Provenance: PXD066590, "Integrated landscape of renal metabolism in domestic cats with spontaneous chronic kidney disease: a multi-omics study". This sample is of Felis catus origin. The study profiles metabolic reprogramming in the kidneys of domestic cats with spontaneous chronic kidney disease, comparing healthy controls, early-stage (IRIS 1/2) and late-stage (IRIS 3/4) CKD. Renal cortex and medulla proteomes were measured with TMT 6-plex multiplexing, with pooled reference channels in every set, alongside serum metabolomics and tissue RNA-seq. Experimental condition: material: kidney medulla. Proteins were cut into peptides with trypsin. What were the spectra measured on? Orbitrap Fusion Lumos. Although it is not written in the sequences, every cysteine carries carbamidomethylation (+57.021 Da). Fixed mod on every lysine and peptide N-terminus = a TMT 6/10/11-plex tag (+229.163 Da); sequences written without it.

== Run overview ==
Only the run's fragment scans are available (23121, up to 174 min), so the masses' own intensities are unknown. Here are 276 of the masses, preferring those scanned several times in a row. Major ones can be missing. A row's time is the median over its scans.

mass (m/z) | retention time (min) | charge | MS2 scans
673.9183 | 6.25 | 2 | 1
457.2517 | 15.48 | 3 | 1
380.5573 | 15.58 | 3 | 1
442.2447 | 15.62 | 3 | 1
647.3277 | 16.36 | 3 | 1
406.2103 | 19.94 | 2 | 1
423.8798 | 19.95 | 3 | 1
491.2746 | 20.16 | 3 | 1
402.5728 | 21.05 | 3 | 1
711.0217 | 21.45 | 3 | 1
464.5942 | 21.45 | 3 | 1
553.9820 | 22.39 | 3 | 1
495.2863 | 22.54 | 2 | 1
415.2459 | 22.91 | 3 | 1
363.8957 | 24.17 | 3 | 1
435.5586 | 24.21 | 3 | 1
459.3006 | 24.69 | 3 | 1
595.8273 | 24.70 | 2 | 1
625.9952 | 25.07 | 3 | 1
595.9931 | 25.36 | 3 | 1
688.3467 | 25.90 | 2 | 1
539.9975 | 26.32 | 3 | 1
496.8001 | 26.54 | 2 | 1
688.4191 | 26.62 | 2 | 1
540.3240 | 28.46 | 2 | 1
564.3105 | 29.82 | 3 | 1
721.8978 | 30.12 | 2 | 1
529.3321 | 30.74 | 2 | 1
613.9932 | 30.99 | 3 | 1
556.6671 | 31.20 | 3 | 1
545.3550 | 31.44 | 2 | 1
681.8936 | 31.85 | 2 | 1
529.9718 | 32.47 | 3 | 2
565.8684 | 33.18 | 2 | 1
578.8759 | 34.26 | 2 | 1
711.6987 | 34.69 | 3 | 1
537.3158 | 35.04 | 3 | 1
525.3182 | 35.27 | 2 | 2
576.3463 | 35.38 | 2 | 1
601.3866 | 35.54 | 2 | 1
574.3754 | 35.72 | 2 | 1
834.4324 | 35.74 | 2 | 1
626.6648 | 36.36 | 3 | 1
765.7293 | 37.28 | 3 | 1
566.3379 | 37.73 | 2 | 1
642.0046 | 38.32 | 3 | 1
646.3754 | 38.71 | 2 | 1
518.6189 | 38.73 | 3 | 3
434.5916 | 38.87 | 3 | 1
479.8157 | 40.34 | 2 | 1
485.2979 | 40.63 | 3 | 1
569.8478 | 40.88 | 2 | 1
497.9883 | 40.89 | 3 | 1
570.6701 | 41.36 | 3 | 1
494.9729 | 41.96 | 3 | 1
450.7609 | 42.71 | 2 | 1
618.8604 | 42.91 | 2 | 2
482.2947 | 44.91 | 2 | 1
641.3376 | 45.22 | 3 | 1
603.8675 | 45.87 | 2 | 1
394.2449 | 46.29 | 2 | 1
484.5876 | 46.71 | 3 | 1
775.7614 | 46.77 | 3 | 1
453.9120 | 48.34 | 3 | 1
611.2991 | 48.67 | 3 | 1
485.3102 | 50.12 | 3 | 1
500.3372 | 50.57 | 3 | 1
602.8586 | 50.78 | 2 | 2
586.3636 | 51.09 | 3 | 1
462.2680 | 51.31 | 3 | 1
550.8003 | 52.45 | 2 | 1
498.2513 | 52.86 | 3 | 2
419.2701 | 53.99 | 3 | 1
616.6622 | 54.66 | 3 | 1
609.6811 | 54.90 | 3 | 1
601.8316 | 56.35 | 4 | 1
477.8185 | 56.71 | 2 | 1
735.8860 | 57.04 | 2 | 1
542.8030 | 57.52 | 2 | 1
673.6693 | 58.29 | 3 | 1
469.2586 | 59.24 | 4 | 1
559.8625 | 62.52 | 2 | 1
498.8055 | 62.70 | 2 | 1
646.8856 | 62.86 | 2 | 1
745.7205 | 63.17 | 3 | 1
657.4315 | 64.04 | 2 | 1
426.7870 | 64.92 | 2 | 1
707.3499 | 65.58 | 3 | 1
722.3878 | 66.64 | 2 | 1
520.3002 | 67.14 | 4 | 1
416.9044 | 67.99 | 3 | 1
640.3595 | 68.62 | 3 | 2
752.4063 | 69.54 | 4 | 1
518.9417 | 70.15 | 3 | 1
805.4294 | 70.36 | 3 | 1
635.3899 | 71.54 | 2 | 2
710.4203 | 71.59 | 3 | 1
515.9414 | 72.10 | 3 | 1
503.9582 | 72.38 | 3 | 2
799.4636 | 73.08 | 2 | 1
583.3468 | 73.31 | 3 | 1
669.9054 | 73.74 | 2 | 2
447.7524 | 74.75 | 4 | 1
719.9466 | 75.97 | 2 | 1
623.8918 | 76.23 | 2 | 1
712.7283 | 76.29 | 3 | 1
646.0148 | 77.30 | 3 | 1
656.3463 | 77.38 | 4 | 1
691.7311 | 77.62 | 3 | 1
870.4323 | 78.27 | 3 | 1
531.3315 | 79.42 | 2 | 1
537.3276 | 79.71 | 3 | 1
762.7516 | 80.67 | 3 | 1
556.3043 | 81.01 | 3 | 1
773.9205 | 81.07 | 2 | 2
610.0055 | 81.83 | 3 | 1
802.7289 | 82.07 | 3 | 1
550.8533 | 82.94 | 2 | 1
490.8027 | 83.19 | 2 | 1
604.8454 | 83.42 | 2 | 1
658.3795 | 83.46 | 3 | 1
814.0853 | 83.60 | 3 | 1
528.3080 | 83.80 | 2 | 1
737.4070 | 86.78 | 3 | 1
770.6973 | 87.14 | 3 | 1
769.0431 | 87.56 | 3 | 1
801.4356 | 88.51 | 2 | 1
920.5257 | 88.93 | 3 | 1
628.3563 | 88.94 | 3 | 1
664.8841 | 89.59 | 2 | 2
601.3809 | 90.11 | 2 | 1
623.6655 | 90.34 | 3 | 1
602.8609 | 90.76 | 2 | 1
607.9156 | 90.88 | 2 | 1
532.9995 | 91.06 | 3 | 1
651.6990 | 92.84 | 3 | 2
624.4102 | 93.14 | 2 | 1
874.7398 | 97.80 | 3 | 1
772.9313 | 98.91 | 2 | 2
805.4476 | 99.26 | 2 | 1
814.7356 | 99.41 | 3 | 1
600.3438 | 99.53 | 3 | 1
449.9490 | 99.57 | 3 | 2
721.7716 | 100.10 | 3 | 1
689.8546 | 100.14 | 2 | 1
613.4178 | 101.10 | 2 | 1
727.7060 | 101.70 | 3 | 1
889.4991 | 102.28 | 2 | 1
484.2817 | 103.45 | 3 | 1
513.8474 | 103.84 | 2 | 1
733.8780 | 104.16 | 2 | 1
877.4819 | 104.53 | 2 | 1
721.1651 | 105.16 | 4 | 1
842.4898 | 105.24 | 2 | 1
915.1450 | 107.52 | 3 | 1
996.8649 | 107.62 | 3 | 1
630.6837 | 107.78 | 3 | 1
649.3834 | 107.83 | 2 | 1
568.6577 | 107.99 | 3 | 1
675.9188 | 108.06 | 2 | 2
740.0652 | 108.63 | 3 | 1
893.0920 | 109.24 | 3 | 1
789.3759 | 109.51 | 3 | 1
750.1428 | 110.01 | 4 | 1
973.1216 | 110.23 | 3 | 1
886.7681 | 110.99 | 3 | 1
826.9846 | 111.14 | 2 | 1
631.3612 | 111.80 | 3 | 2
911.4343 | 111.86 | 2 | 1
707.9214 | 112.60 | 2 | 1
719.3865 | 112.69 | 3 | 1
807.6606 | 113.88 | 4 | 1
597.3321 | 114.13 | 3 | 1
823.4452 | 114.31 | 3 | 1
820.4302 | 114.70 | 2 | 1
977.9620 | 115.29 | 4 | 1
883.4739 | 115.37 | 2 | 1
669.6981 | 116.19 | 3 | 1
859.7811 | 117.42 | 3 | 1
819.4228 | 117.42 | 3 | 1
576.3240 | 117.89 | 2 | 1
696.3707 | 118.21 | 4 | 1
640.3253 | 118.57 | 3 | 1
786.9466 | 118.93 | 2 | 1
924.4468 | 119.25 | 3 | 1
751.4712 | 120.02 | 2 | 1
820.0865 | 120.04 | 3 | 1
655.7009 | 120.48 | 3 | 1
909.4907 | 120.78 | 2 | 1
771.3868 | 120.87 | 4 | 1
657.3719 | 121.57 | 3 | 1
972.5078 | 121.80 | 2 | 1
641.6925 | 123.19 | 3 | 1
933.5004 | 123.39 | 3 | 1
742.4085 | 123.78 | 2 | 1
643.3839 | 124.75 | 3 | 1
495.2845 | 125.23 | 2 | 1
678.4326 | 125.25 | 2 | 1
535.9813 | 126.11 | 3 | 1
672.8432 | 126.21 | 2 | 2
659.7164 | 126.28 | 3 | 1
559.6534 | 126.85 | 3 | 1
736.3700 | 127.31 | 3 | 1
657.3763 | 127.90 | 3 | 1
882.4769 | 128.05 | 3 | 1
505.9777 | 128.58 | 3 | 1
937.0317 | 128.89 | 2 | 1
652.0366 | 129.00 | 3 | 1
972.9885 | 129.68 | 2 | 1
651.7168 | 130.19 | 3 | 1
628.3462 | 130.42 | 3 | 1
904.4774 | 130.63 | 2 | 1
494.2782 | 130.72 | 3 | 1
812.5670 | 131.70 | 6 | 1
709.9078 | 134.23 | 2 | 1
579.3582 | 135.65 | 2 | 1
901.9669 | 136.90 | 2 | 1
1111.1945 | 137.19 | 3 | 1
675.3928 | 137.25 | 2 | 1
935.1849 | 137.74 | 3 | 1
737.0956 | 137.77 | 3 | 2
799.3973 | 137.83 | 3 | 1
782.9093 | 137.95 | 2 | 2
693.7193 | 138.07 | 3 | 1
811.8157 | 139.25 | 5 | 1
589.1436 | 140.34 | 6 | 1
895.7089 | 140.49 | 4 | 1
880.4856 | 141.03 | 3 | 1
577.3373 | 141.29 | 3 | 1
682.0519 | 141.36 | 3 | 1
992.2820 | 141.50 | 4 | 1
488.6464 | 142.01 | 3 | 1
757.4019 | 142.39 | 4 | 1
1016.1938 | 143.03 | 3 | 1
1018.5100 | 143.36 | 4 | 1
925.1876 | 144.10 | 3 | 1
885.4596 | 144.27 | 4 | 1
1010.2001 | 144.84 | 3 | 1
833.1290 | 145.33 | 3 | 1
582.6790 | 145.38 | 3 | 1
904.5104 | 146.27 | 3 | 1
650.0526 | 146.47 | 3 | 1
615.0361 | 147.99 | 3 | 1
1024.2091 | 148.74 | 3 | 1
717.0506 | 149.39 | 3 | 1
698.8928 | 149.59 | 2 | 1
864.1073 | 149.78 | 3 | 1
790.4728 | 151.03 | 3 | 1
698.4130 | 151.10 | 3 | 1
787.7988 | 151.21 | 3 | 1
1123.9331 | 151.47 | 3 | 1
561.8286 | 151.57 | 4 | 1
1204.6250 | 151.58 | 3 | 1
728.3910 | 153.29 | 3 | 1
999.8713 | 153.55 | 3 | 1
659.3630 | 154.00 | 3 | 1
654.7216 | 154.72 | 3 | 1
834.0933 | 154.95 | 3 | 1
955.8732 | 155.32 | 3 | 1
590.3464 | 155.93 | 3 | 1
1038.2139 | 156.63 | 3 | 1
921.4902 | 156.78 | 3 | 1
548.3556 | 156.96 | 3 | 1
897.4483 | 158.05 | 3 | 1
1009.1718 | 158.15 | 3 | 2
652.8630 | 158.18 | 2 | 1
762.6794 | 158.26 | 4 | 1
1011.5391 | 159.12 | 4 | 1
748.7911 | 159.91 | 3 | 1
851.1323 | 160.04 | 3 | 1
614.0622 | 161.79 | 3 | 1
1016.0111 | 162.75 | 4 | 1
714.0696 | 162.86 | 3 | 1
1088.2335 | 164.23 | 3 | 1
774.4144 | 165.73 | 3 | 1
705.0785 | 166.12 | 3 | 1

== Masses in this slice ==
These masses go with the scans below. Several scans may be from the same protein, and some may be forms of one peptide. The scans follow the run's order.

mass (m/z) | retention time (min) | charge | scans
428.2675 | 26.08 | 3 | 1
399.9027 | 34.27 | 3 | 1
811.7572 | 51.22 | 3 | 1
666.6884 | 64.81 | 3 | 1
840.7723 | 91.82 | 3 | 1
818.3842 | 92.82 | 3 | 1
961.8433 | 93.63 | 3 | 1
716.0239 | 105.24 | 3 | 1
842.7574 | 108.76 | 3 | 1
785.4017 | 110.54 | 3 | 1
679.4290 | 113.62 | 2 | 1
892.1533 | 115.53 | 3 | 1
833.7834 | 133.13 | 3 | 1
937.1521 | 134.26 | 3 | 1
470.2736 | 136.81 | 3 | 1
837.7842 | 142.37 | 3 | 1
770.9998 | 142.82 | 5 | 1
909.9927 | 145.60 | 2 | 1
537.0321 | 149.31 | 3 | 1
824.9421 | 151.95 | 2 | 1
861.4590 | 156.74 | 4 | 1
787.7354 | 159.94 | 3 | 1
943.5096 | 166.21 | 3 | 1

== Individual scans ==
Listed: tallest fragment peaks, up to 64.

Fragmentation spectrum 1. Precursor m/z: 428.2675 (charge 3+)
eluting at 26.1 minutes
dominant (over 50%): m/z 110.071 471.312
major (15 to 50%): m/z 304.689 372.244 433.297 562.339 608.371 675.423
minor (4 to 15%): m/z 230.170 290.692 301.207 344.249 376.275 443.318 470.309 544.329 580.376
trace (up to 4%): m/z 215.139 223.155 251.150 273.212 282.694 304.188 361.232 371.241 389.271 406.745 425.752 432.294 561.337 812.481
Match: LYTLEGK as its M+1 isotope
Confidence: 98%
Next best: nothing close
From: Doublecortin domain-containing protein (DCDC2, A0ABI7ZFQ0)
Explained peaks: {"376.275": "y1", "433.297": "y2", "562.339": "y3", "675.423": "y4", "544.329": "y3-H2O", "230.170": "tag ion"}

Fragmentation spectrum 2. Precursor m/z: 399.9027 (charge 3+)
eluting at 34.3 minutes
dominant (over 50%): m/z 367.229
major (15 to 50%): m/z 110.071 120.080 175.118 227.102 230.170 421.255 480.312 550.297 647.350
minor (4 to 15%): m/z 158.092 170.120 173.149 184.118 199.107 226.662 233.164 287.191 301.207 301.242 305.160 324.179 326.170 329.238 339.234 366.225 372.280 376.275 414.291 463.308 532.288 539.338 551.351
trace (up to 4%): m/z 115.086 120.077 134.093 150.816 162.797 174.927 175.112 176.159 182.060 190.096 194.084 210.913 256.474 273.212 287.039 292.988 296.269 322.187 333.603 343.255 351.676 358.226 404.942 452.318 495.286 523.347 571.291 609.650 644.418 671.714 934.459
Match: HLAPEVFR
Confidence: 99%
Next best: nothing close
From: Actin binding LIM protein 1 (ABLIM1, A0ABI7WTD5)
Explained peaks: {"175.118": "y1", "322.187": "y2", "421.255": "y3", "550.297": "y4", "647.350": "y5", "324.179": "y5(2+)", "367.229": "b1", "184.118": "b1(2+)", "480.312": "b2", "551.351": "b3", "158.092": "y1-NH3", "305.160": "y2-NH3", "532.288": "y4-H2O", "339.234": "a1", "452.318": "a2", "199.107": "internal-PE-CO", "227.102": "internal-PE", "326.170": "internal-PEV", "110.071": "H immonium", "120.080": "F immonium", "230.170": "tag ion"}

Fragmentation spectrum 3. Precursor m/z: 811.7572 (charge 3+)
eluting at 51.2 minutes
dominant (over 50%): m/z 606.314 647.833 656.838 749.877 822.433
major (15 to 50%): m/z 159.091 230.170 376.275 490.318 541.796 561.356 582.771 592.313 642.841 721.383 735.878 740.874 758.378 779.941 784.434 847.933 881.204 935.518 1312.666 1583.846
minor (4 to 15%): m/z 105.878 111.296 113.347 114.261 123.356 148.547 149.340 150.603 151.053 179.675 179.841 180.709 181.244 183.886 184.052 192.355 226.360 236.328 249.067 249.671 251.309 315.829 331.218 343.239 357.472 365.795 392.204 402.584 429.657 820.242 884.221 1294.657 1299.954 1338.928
Match: QRPASPSEETWITCANK
Confidence: 99%
Next best: nothing close
From: SRCR domain-containing protein (CD163, A0ABI7XY34)
Explained peaks: {"376.275": "y1", "490.318": "y2", "561.356": "y3", "721.383": "y4", "822.433": "y5", "935.518": "y6", "740.874": "y10(2+)", "541.796": "b8(2+)", "606.314": "b9(2+)", "1312.666": "b10", "656.838": "b10(2+)", "749.877": "b11(2+)", "1294.657": "b10-H2O", "647.833": "b10-H2O(2+)", "847.933": "b13-H2O(2+)", "159.091": "W immonium", "230.170": "tag ion"}

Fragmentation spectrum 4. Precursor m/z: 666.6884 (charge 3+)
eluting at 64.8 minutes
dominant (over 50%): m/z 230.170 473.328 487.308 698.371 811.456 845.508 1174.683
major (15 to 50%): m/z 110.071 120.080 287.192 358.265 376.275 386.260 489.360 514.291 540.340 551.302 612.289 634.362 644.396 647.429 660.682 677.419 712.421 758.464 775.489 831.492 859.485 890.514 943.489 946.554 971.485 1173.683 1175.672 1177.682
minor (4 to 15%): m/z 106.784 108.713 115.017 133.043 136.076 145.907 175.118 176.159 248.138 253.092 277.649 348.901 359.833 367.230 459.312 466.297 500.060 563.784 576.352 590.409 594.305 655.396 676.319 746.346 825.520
Match: ASYFICHDQGTIK
Confidence: 99%
Next best: nothing close
From: Phosphoglucomutase 2 (PGM2, A0ABI7YVM4)
Explained peaks: {"376.275": "y1", "489.360": "y2", "590.409": "y3", "647.429": "y4", "775.489": "y5", "890.514": "y6", "514.291": "y7(2+)", "594.305": "y8(2+)", "551.302": "b3", "698.371": "b4", "811.456": "b5", "971.485": "b6", "612.289": "b8(2+)", "676.319": "b9(2+)", "358.265": "y1-H2O", "287.192": "y3-NH3(2+)", "758.464": "y5-NH3", "746.346": "b11-H2O(2+)", "943.489": "a6", "660.682": "parent-H2O(3+)", "110.071": "H immonium", "120.080": "F immonium", "133.043": "C(cam) immonium", "136.076": "Y immonium", "230.170": "tag ion"}

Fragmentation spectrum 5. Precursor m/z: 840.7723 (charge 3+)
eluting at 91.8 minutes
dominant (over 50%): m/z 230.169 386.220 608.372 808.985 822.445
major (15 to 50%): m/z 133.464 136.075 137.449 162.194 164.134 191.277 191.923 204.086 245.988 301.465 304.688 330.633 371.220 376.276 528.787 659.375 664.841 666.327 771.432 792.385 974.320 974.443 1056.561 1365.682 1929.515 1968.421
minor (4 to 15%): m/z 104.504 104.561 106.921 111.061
Match: HLQYVADVNESNVYVVTQGR
Confidence: 90%
Next best: nothing close
From: Growth factor receptor bound protein 7 (GRB7, A0ABI7Z805)
Explained peaks: {"659.375": "y6", "822.445": "y7", "1365.682": "y12", "608.372": "b3", "304.688": "b3(2+)", "771.432": "b4", "386.220": "b4(2+)", "1056.561": "b7", "528.787": "b7(2+)", "136.075": "Y immonium", "230.169": "tag ion"}

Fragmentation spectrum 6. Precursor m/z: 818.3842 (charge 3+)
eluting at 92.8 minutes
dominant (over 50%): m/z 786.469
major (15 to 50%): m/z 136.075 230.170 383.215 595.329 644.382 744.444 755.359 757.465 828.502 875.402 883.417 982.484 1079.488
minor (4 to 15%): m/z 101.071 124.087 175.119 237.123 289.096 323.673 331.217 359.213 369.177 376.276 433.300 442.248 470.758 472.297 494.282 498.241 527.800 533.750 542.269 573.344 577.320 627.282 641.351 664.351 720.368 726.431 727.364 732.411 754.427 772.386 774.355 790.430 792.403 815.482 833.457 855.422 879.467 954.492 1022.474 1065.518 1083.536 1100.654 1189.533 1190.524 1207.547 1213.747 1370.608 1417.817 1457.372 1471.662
Match: TYTCQVTYQGFTFEDHAR
Confidence: 99%
Next best: nothing close
From: Ig-like domain-containing protein (IGHM, A0ABI7Y0A9)
Explained peaks: {"175.119": "y1", "383.215": "y3", "498.241": "y4", "627.282": "y5", "774.355": "y6", "875.402": "y7", "1022.474": "y8", "1079.488": "y9", "1207.547": "y10", "1370.608": "y11", "1471.662": "y12", "331.217": "b1", "494.282": "b2", "595.329": "b3", "755.359": "b4", "883.417": "b5", "982.484": "b6", "1083.536": "b7", "1189.533": "y10-H2O", "1190.524": "y10-NH3", "577.320": "b3-H2O", "1065.518": "b7-H2O", "727.364": "a4", "855.422": "a5", "954.492": "a6", "289.096": "internal-CQ", "101.071": "Q immonium", "136.075": "Y immonium", "230.170": "tag ion"}

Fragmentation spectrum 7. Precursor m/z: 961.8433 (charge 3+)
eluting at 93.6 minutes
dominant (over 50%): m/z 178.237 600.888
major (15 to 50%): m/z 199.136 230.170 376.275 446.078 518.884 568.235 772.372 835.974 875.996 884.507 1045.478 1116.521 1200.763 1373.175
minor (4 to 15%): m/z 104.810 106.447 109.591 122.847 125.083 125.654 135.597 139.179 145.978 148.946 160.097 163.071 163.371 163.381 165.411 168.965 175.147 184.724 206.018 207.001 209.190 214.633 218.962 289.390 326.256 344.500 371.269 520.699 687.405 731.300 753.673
Match: YYSELCAPPGNSDPEQLKK
Confidence: 90%
Next best: nothing close
From: Phosphoglucomutase 2 (PGM2, A0ABI7YVM4)
Explained peaks: {"376.275": "y1", "1200.763": "y6", "600.888": "y6(2+)", "835.974": "y11(2+)", "884.507": "y12(2+)", "772.372": "b4", "1045.478": "b6", "1116.521": "b7", "875.996": "y12-NH3(2+)", "568.235": "internal-PPGNSD", "230.170": "tag ion"}

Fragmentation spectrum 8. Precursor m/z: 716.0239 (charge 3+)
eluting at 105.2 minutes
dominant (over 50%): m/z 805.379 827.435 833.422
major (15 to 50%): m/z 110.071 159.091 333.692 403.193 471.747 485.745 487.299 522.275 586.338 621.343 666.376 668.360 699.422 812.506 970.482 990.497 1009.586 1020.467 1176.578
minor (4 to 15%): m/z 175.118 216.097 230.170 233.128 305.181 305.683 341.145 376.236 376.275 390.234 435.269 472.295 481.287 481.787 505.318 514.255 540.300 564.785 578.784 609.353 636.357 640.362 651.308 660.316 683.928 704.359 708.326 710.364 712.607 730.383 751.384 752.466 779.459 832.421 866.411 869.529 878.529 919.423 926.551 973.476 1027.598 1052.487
Match: YEVPDHWYPQDLQAR
Confidence: 99%
Next best: nothing close
From: glutathione transferase (A0ABI7ZEY2)
Explained peaks: {"175.118": "y1", "487.299": "y4", "730.383": "y6", "827.435": "y7", "990.497": "y8", "1176.578": "y9", "522.275": "b2", "621.343": "b3", "833.422": "b5", "970.482": "b6", "485.745": "b6(2+)", "578.784": "b7(2+)", "660.316": "b8(2+)", "973.476": "y8-NH3", "651.308": "b8-H2O(2+)", "341.145": "internal-PQD", "110.071": "H immonium", "159.091": "W immonium", "230.170": "tag ion"}

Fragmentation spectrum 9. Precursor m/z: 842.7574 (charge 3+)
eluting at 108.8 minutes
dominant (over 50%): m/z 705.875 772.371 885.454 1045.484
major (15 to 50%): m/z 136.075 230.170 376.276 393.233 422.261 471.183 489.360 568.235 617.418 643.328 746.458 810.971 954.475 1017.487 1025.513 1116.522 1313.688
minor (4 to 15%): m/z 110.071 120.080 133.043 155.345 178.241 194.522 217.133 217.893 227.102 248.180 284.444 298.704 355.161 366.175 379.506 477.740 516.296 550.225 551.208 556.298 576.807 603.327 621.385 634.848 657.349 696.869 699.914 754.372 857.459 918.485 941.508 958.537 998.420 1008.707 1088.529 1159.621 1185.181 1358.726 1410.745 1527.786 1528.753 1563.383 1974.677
Relative to scan 7, this peptide measures about 357.26 Da lighter. Recurring here: scan 7's b4, b6, b7 and y1. Moved by the same mass, divided by the ion's charge: scan 7's y6(2+) to 422.261 (y5(2+) here), y11(2+) to 657.349 (y10(2+) here), y12(2+) to 705.875 (y11(2+) here).
Match: YYSELCAPPGNSDPEQLK
Confidence: 99%
Next best: nothing close
From: Phosphoglucomutase 2 (PGM2, A0ABI7YVM4)
Explained peaks: {"376.276": "y1", "489.360": "y2", "617.418": "y3", "746.458": "y4", "422.261": "y5(2+)", "958.537": "y6", "1159.621": "y8", "1313.688": "y10", "657.349": "y10(2+)", "1410.745": "y11", "705.875": "y11(2+)", "393.233": "b1", "556.298": "b2", "643.328": "b3", "772.371": "b4", "885.454": "b5", "1045.484": "b6", "1116.522": "b7", "941.508": "y6-NH3", "696.869": "y11-H2O(2+)", "857.459": "a5", "1017.487": "a6", "1088.529": "a7", "227.102": "internal-PE", "355.161": "internal-PEQ", "366.175": "internal-PPGN", "471.183": "internal-PGNSD", "568.235": "internal-PPGNSD", "133.043": "C(cam) immonium", "136.075": "Y immonium", "230.170": "tag ion"}

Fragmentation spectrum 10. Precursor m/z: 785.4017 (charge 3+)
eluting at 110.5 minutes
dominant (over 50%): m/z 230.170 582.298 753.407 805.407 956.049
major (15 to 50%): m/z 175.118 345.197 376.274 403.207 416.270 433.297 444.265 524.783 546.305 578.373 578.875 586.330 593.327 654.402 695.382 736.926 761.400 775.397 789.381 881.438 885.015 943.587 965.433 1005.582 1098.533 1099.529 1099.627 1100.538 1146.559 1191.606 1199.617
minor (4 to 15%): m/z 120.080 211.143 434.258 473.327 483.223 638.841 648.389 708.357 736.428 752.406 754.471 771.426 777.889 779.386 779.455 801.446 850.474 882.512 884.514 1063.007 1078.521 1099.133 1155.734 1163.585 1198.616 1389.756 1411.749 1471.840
Match: GFLTERDDILCPDCGK
Confidence: 99%
Next best: nothing close
From: LIM zinc-binding domain-containing protein (FHL2, A0ABI7W450)
Explained peaks: {"376.274": "y1", "433.297": "y2", "593.327": "y3", "708.357": "y4", "805.407": "y5", "403.207": "y5(2+)", "965.433": "y6", "483.223": "y6(2+)", "1078.521": "y7", "1191.606": "y8", "789.381": "y11(2+)", "434.258": "b2", "648.389": "b4", "524.783": "b7(2+)", "1163.585": "b8", "582.298": "b8(2+)", "638.841": "b9(2+)", "1389.756": "b10", "695.382": "b10(2+)", "775.397": "b11(2+)", "881.438": "b13(2+)", "416.270": "y2-NH3", "1146.559": "b8-NH3", "120.080": "F immonium", "230.170": "tag ion"}

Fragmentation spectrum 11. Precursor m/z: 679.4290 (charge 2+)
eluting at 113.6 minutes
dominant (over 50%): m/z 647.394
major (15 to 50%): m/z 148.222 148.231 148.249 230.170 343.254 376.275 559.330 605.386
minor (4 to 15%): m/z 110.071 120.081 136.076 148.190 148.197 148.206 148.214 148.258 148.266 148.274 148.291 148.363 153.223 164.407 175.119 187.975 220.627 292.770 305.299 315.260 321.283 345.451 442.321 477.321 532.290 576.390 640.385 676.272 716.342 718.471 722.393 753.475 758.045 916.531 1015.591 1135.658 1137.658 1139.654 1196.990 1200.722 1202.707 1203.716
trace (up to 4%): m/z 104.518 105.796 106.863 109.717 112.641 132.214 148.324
Match: IVYLYTK
Confidence: 99%
Next best: nothing close
From: Large ribosomal subunit protein eL34 (RPL34, A0ABI7XZ49)
Explained peaks: {"376.275": "y1", "477.321": "y2", "640.385": "y3", "753.475": "y4", "916.531": "y5", "1015.591": "y6", "343.254": "b1", "442.321": "b2", "605.386": "b3", "718.471": "b4", "315.260": "a1", "136.076": "Y immonium", "230.170": "tag ion"}

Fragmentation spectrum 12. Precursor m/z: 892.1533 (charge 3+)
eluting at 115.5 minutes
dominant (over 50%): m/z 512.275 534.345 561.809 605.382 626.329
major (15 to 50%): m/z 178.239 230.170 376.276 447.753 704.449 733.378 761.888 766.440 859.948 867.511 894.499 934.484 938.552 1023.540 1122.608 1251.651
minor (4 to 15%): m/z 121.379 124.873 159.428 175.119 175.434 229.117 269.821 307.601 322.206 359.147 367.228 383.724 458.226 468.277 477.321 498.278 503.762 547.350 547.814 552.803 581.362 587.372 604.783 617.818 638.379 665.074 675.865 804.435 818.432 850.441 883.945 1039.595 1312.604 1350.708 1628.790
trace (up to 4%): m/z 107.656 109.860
Match: HTLGQQEVEVDGLTAYVAGTK
Confidence: 99%
Next best: nothing close
From: N-acetylglucosamine-6-phosphate deacetylase (GTPBP3, A0ABI7WKQ7)
Explained peaks: {"376.276": "y1", "477.321": "y2", "534.345": "y3", "605.382": "y4", "704.449": "y5", "867.511": "y6", "938.552": "y7", "1039.595": "y8", "367.228": "b1", "468.277": "b2", "581.362": "b3", "638.379": "b4", "766.440": "b5", "383.724": "b5(2+)", "894.499": "b6", "447.753": "b6(2+)", "1023.540": "b7", "512.275": "b7(2+)", "1122.608": "b8", "561.809": "b8(2+)", "1251.651": "b9", "626.329": "b9(2+)", "1350.708": "b10", "675.865": "b10(2+)", "733.378": "b11(2+)", "761.888": "b12(2+)", "818.432": "b13(2+)", "587.372": "y4-H2O", "503.762": "b7-NH3(2+)", "552.803": "b8-H2O(2+)", "617.818": "b9-NH3(2+)", "859.948": "b14-H2O(2+)", "229.117": "internal-EV", "230.170": "tag ion"}

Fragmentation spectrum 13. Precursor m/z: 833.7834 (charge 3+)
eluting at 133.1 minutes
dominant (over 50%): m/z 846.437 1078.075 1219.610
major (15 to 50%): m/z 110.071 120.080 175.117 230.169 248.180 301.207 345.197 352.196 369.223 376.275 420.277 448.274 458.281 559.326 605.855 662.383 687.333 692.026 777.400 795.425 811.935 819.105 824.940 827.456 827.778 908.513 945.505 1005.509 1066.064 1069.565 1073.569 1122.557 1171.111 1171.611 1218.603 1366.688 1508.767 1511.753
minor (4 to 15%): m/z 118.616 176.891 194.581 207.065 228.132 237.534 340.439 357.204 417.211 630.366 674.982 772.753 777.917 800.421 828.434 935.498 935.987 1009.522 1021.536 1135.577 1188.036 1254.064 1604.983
Match: DLTATDVQSETALLTWRPPR
Confidence: 99%
Next best: nothing close
From: Tenascin C (TNC, A0ABI7X4E5)
Explained peaks: {"175.117": "y1", "369.223": "y3", "605.855": "y10(2+)", "777.917": "y13(2+)", "827.456": "y14(2+)", "935.498": "y16(2+)", "1021.536": "y18(2+)", "1078.075": "y19(2+)", "345.197": "b1", "458.281": "b2", "559.326": "b3", "630.366": "b4", "846.437": "b6", "945.505": "b7", "1073.569": "b8", "1066.064": "b17(2+)", "352.196": "y3-NH3", "795.425": "y6-NH3", "908.513": "y7-NH3", "1069.565": "y19-NH3(2+)", "828.434": "b6-H2O", "827.778": "parent-H2O(3+)", "228.132": "internal-VQ", "230.169": "tag ion"}

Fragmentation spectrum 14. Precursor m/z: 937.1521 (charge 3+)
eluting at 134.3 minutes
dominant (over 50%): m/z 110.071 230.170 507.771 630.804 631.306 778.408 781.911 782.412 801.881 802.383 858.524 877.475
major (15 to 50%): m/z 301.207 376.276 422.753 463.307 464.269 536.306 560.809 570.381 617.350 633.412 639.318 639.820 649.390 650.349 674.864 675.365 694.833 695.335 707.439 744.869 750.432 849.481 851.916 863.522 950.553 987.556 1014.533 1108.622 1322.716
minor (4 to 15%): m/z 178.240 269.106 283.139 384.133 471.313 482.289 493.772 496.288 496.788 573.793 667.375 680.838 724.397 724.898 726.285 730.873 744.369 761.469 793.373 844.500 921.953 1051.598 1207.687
Match: AYWQVHMDQVDVGTSLTLCK
Confidence: 99%
Next best: nothing close
From: Cathepsin D (A0ABI7W5T3)
Explained peaks: {"376.276": "y1", "536.306": "y2", "649.390": "y3", "750.432": "y4", "863.522": "y5", "950.553": "y6", "1051.598": "y7", "1108.622": "y8", "1207.687": "y9", "1322.716": "y10", "301.207": "b1", "464.269": "b2", "650.349": "b3", "778.408": "b4", "877.475": "b5", "1014.533": "b6", "507.771": "b6(2+)", "630.804": "b8(2+)", "694.833": "b9(2+)", "744.369": "b10(2+)", "801.881": "b11(2+)", "793.373": "b11-NH3(2+)", "849.481": "a5", "269.106": "internal-HM", "384.133": "internal-HMD", "110.071": "H immonium", "230.170": "tag ion", "631.306": "b8(2+)+i", "695.335": "b9(2+)+i", "744.869": "b10(2+)+i", "802.383": "b11(2+)+i"}

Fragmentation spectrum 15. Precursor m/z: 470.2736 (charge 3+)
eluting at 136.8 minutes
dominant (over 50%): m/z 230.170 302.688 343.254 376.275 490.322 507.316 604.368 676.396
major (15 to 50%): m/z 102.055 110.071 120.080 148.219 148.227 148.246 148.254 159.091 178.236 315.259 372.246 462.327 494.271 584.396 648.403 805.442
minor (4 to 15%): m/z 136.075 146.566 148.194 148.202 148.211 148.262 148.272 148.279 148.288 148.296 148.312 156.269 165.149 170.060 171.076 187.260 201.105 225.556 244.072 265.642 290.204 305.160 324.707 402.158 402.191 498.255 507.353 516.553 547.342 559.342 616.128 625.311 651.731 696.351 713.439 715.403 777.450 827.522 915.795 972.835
Match: LFWEPMK
Confidence: 99%
Next best: nothing close
From: Glutathione peroxidase (GPX3, A0ABI7YDU6)
Explained peaks: {"376.275": "y1", "507.316": "y2", "604.368": "y3", "302.688": "y3(2+)", "343.254": "b1", "490.322": "b2", "676.396": "b3", "805.442": "b4", "715.403": "y4-H2O", "315.259": "a1", "462.327": "a2", "648.403": "a3", "777.450": "a4", "102.055": "E immonium", "120.080": "F immonium", "159.091": "W immonium", "230.170": "tag ion"}

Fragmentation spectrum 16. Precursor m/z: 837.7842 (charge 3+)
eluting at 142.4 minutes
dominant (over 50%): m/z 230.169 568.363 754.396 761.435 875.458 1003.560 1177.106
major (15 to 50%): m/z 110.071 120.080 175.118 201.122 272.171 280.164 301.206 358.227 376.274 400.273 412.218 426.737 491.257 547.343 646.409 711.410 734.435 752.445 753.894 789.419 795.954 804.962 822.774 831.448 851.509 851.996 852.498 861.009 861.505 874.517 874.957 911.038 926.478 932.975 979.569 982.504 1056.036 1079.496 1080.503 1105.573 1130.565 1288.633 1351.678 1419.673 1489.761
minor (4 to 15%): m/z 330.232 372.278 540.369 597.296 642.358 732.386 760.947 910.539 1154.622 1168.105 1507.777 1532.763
Match: QPIPSVQLMGTGFHFLAGEPR
Confidence: 99%
Next best: nothing close
From: Complement component C6 (C6, A0ABI7YTL9)
Explained peaks: {"175.118": "y1", "272.171": "y2", "642.358": "y6", "789.419": "y7", "926.478": "y8", "1130.565": "y10", "1288.633": "y12", "1419.673": "y13", "1532.763": "y14", "358.227": "b1", "568.363": "b3", "752.445": "b5", "851.509": "b6", "979.569": "b7", "734.435": "b5-H2O", "330.232": "a1", "540.369": "a3", "412.218": "internal-PSVQ", "110.071": "H immonium", "120.080": "F immonium", "230.169": "tag ion"}

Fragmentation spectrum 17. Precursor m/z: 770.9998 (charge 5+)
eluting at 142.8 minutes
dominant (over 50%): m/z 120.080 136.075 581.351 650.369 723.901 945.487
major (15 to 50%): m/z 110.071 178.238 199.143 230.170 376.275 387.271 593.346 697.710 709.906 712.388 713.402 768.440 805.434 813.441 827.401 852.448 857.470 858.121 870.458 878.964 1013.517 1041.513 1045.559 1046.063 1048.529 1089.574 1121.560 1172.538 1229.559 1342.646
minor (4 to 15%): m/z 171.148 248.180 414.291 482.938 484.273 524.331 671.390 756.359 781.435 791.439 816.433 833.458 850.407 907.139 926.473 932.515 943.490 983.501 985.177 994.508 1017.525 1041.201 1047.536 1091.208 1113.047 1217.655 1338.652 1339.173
Match: AISPDKDNFYFEVKDDFDFGTMGHVIR
Confidence: 99%
Next best: nothing close
From: proton-translocating NAD(P)(+) transhydrogenase (NNT, A0ABI7ZK95)
Explained peaks: {"387.271": "y3", "524.331": "y4", "581.351": "y5", "712.388": "y6", "813.441": "y7", "870.458": "y8", "1017.525": "y9", "983.501": "y15(2+)", "1121.560": "y17(2+)", "414.291": "b2", "713.402": "b5", "593.346": "b7(2+)", "650.369": "b8(2+)", "723.901": "b9(2+)", "805.434": "b10(2+)", "878.964": "b11(2+)", "943.490": "b12(2+)", "781.435": "b14(3+)", "858.121": "b16(3+)", "907.139": "b17(3+)", "945.487": "b18(3+)", "994.508": "b19(3+)", "1013.517": "b20(3+)", "852.448": "y8-H2O", "1113.047": "y17-NH3(2+)", "110.071": "H immonium", "120.080": "F immonium", "136.075": "Y immonium", "230.170": "tag ion"}

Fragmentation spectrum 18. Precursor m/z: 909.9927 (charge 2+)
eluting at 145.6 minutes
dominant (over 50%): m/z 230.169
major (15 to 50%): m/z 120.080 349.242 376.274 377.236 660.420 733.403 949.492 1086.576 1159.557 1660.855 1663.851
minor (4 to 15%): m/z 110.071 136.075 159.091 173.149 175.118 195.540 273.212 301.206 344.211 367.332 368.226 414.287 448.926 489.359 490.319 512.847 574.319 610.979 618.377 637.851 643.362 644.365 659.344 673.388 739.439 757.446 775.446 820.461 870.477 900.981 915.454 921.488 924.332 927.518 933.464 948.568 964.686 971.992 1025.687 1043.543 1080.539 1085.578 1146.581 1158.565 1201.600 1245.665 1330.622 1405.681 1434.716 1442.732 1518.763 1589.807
Match: ALCVFEMPTGVPLR
Confidence: 99%
Next best: nothing close
From: Amine oxidase (AOC1, A0ABI7XRB1)
Explained peaks: {"175.118": "y1", "739.439": "y7", "870.477": "y8", "1146.581": "y10", "1245.665": "y11", "1405.681": "y12", "1518.763": "y13", "301.206": "b1", "414.287": "b2", "574.319": "b3", "673.388": "b4", "820.461": "b5", "949.492": "b6", "1080.539": "b7", "1434.716": "b11", "368.226": "y3-NH3", "1159.557": "b8-H2O", "273.212": "a1", "900.981": "parent-H2O(2+)", "120.080": "F immonium", "230.169": "tag ion"}
Probable second peptide in the scan: FLQDYFDGNLK (2+, m/z 909.50): y1 376.274, y2 489.359, b2 490.319, b3 618.377, y4 660.420, b4 733.403, y5 775.446, y7 1085.578

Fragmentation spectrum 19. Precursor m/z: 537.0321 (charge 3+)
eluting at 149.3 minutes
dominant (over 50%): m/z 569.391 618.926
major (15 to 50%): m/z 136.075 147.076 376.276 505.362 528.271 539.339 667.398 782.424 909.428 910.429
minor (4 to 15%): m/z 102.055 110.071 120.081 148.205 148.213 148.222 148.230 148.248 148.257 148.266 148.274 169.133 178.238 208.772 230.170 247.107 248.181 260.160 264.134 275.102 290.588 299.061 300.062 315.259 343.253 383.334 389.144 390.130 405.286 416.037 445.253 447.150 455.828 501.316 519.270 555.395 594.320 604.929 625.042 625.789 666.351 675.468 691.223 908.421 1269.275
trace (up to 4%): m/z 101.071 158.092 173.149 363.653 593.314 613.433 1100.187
Match: LKPLVQVLLQ
Confidence: 99%
Next best: nothing close
From: glutathione transferase (A0ABI7ZEY2)
Explained peaks: {"147.076": "y1", "260.160": "y2", "343.253": "b1", "455.828": "b4(2+)", "505.362": "b5(2+)", "569.391": "b6(2+)", "618.926": "b7(2+)", "675.468": "b8(2+)", "315.259": "a1", "101.071": "Q immonium", "230.170": "tag ion"}

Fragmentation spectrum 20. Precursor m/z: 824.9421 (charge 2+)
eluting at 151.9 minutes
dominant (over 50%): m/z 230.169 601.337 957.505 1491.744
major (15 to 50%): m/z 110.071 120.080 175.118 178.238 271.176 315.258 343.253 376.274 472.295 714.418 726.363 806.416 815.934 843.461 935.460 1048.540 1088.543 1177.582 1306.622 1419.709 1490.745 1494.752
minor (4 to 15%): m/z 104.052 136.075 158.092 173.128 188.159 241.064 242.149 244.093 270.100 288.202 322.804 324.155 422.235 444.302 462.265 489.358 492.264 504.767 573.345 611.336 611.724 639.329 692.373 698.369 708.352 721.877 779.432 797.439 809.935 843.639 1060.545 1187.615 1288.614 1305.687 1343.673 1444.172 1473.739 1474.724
Match: LEELENMVSSLR
Confidence: 99%
Next best: nothing close
From: Tenascin C (TNC, A0ABI7X4E5)
Explained peaks: {"175.118": "y1", "288.202": "y2", "462.265": "y4", "692.373": "y6", "806.416": "y7", "935.460": "y8", "1048.540": "y9", "1177.582": "y10", "1306.622": "y11", "343.253": "b1", "472.295": "b2", "601.337": "b3", "714.418": "b4", "843.461": "b5", "957.505": "b6", "1088.543": "b7", "1187.615": "b8", "158.092": "y1-NH3", "271.176": "y2-NH3", "1288.614": "y11-H2O", "1343.673": "b10-H2O", "315.258": "a1", "444.302": "a2", "573.345": "a3", "1060.545": "a7", "815.934": "parent-H2O(2+)", "244.093": "internal-EN", "104.052": "M immonium", "230.169": "tag ion"}

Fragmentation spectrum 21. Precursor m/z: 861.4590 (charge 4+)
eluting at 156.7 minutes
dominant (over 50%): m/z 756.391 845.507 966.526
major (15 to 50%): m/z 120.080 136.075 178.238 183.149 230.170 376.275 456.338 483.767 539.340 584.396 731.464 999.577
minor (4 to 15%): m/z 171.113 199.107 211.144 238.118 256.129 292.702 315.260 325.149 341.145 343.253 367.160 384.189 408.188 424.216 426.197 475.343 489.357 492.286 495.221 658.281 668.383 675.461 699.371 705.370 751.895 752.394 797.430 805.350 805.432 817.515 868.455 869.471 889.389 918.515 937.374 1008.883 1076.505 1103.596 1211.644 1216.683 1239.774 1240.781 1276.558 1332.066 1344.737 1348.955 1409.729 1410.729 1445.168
Match: IIQFNPGPDQYFTLGLPTGSTPIGCYK
Confidence: 99%
Next best: nothing close
From: Glucosamine-6-phosphate isomerase (GNPDA1, A0ABI8AI95)
Explained peaks: {"376.275": "y1", "539.340": "y2", "699.371": "y3", "756.391": "y4", "869.471": "y5", "966.526": "y6", "483.767": "y6(2+)", "1409.729": "y11", "705.370": "y11(2+)", "343.253": "b1", "456.338": "b2", "584.396": "b3", "731.464": "b4", "845.507": "b5", "999.577": "b7", "315.260": "a1", "817.515": "a5", "171.113": "internal-LG", "183.149": "internal-LP-CO", "199.107": "internal-PT", "211.144": "internal-LP", "238.118": "internal-PTG-H2O", "256.129": "internal-PTG", "341.145": "internal-PDQ", "367.160": "internal-PGPD", "495.221": "internal-PGPDQ", "658.281": "internal-PGPDQY", "120.080": "F immonium", "136.075": "Y immonium", "230.170": "tag ion", "1410.729": "y11+i"}

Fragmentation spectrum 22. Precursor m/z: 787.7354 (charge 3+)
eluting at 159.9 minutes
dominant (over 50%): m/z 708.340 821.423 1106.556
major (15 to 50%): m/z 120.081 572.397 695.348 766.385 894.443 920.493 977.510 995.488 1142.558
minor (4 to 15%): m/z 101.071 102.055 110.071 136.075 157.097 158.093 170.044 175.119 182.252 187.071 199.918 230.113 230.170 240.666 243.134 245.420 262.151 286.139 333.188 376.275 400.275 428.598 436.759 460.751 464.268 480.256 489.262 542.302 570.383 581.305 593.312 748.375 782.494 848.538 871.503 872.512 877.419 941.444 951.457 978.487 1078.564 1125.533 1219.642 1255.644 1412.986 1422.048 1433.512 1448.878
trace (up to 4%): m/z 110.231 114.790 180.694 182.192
Match: YAEDIVGELFTQANTFASR
Confidence: 99%
Next best: nothing close
From: Wiskott-Aldrich syndrome protein family member (WASF2, A0ABI8ANI2)
Explained peaks: {"175.119": "y1", "262.151": "y2", "333.188": "y3", "480.256": "y4", "581.305": "y5", "695.348": "y6", "766.385": "y7", "894.443": "y8", "995.488": "y9", "1142.558": "y10", "1255.644": "y11", "464.268": "b2", "593.312": "b3", "708.340": "b4", "821.423": "b5", "920.493": "b6", "977.510": "b7", "1106.556": "b8", "1219.642": "b9", "158.093": "y1-NH3", "748.375": "y7-H2O", "877.419": "y8-NH3", "1125.533": "y10-NH3", "1078.564": "a8", "157.097": "internal-VG", "187.071": "internal-GE", "230.113": "internal-TQ", "243.134": "internal-EL", "286.139": "internal-VGE", "101.071": "Q immonium", "102.055": "E immonium", "120.081": "F immonium", "136.075": "Y immonium", "230.170": "tag ion"}

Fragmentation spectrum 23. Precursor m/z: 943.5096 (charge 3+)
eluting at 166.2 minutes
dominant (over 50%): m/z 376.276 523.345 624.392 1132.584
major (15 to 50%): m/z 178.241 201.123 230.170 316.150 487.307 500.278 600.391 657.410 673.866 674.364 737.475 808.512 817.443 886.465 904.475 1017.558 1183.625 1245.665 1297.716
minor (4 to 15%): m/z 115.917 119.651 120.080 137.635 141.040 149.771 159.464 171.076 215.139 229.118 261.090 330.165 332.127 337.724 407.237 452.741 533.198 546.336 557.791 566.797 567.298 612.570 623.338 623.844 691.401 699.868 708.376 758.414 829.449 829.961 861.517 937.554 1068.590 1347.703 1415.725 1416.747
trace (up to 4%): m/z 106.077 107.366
Match: GSLLGCSIDITSVLDMEAITFK
Confidence: 99%
Next best: nothing close
From: Calpain-1 catalytic subunit (IARS1, A0ABI7ZY33)
Explained peaks: {"376.276": "y1", "523.345": "y2", "624.392": "y3", "737.475": "y4", "808.512": "y5", "937.554": "y6", "1068.590": "y7", "1183.625": "y8", "487.307": "b3", "600.391": "b4", "657.410": "b5", "817.443": "b6", "904.475": "b7", "1017.558": "b8", "1132.584": "b9", "1245.665": "b10", "886.465": "b7-H2O", "201.123": "internal-SL", "215.139": "internal-IT", "229.118": "internal-ID", "261.090": "internal-ME", "316.150": "internal-SID", "330.165": "internal-DIT", "332.127": "internal-MEA", "120.080": "F immonium", "230.170": "tag ion"}

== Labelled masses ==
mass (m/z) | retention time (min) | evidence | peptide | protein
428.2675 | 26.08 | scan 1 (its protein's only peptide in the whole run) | LYTLEGK as its M+1 isotope | DCDC2 (rests on one peptide)
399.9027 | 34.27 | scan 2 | HLAPEVFR | ABLIM1
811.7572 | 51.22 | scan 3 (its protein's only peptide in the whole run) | QRPASPSEETWITCANK | CD163 (rests on one peptide)
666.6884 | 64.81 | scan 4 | ASYFICHDQGTIK | PGM2
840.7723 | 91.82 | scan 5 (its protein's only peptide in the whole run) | HLQYVADVNESNVYVVTQGR | GRB7 (rests on one peptide)
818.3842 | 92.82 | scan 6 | TYTCQVTYQGFTFEDHAR | IGHM
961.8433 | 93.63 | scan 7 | YYSELCAPPGNSDPEQLKK | PGM2
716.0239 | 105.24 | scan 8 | YEVPDHWYPQDLQAR | glutathione transferase (A0ABI7ZEY2)
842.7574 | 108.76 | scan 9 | YYSELCAPPGNSDPEQLK | PGM2
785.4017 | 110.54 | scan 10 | GFLTERDDILCPDCGK | FHL2
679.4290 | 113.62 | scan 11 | IVYLYTK | RPL34
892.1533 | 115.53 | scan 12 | HTLGQQEVEVDGLTAYVAGTK | GTPBP3
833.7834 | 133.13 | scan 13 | DLTATDVQSETALLTWRPPR | TNC
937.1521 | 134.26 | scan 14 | AYWQVHMDQVDVGTSLTLCK | Cathepsin D (A0ABI7W5T3)
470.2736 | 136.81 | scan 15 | LFWEPMK | GPX3
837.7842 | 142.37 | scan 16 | QPIPSVQLMGTGFHFLAGEPR | Complement component C6 (A0ABI7YTL9)
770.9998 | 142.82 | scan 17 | AISPDKDNFYFEVKDDFDFGTMGHVIR | NNT
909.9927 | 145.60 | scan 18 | ALCVFEMPTGVPLR | AOC1
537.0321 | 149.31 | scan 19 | LKPLVQVLLQ | glutathione transferase (A0ABI7ZEY2)
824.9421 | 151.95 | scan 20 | LEELENMVSSLR | TNC
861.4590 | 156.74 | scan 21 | IIQFNPGPDQYFTLGLPTGSTPIGCYK | GNPDA1
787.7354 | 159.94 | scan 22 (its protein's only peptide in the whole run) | YAEDIVGELFTQANTFASR | WASF2 (rests on one peptide)
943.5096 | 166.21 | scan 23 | GSLLGCSIDITSVLDMEAITFK | IARS1

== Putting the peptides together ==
- Scans 4, 7 and 9: 3 peptides of Phosphoglucomutase 2 (PGM2, A0ABI7YVM4). These scans cover residues 479-491 and 568-586 of its 612 residues.
- Scans 8 and 19: 2 peptides of glutathione transferase (A0ABI7ZEY2). These scans cover residues 115-129 and 268-277 of its 277 residues.
- Scans 13 and 20: 2 peptides of Tenascin C (TNC, A0ABI7X4E5). These scans cover residues 126-137 and 1983-2002 of its 2292 residues.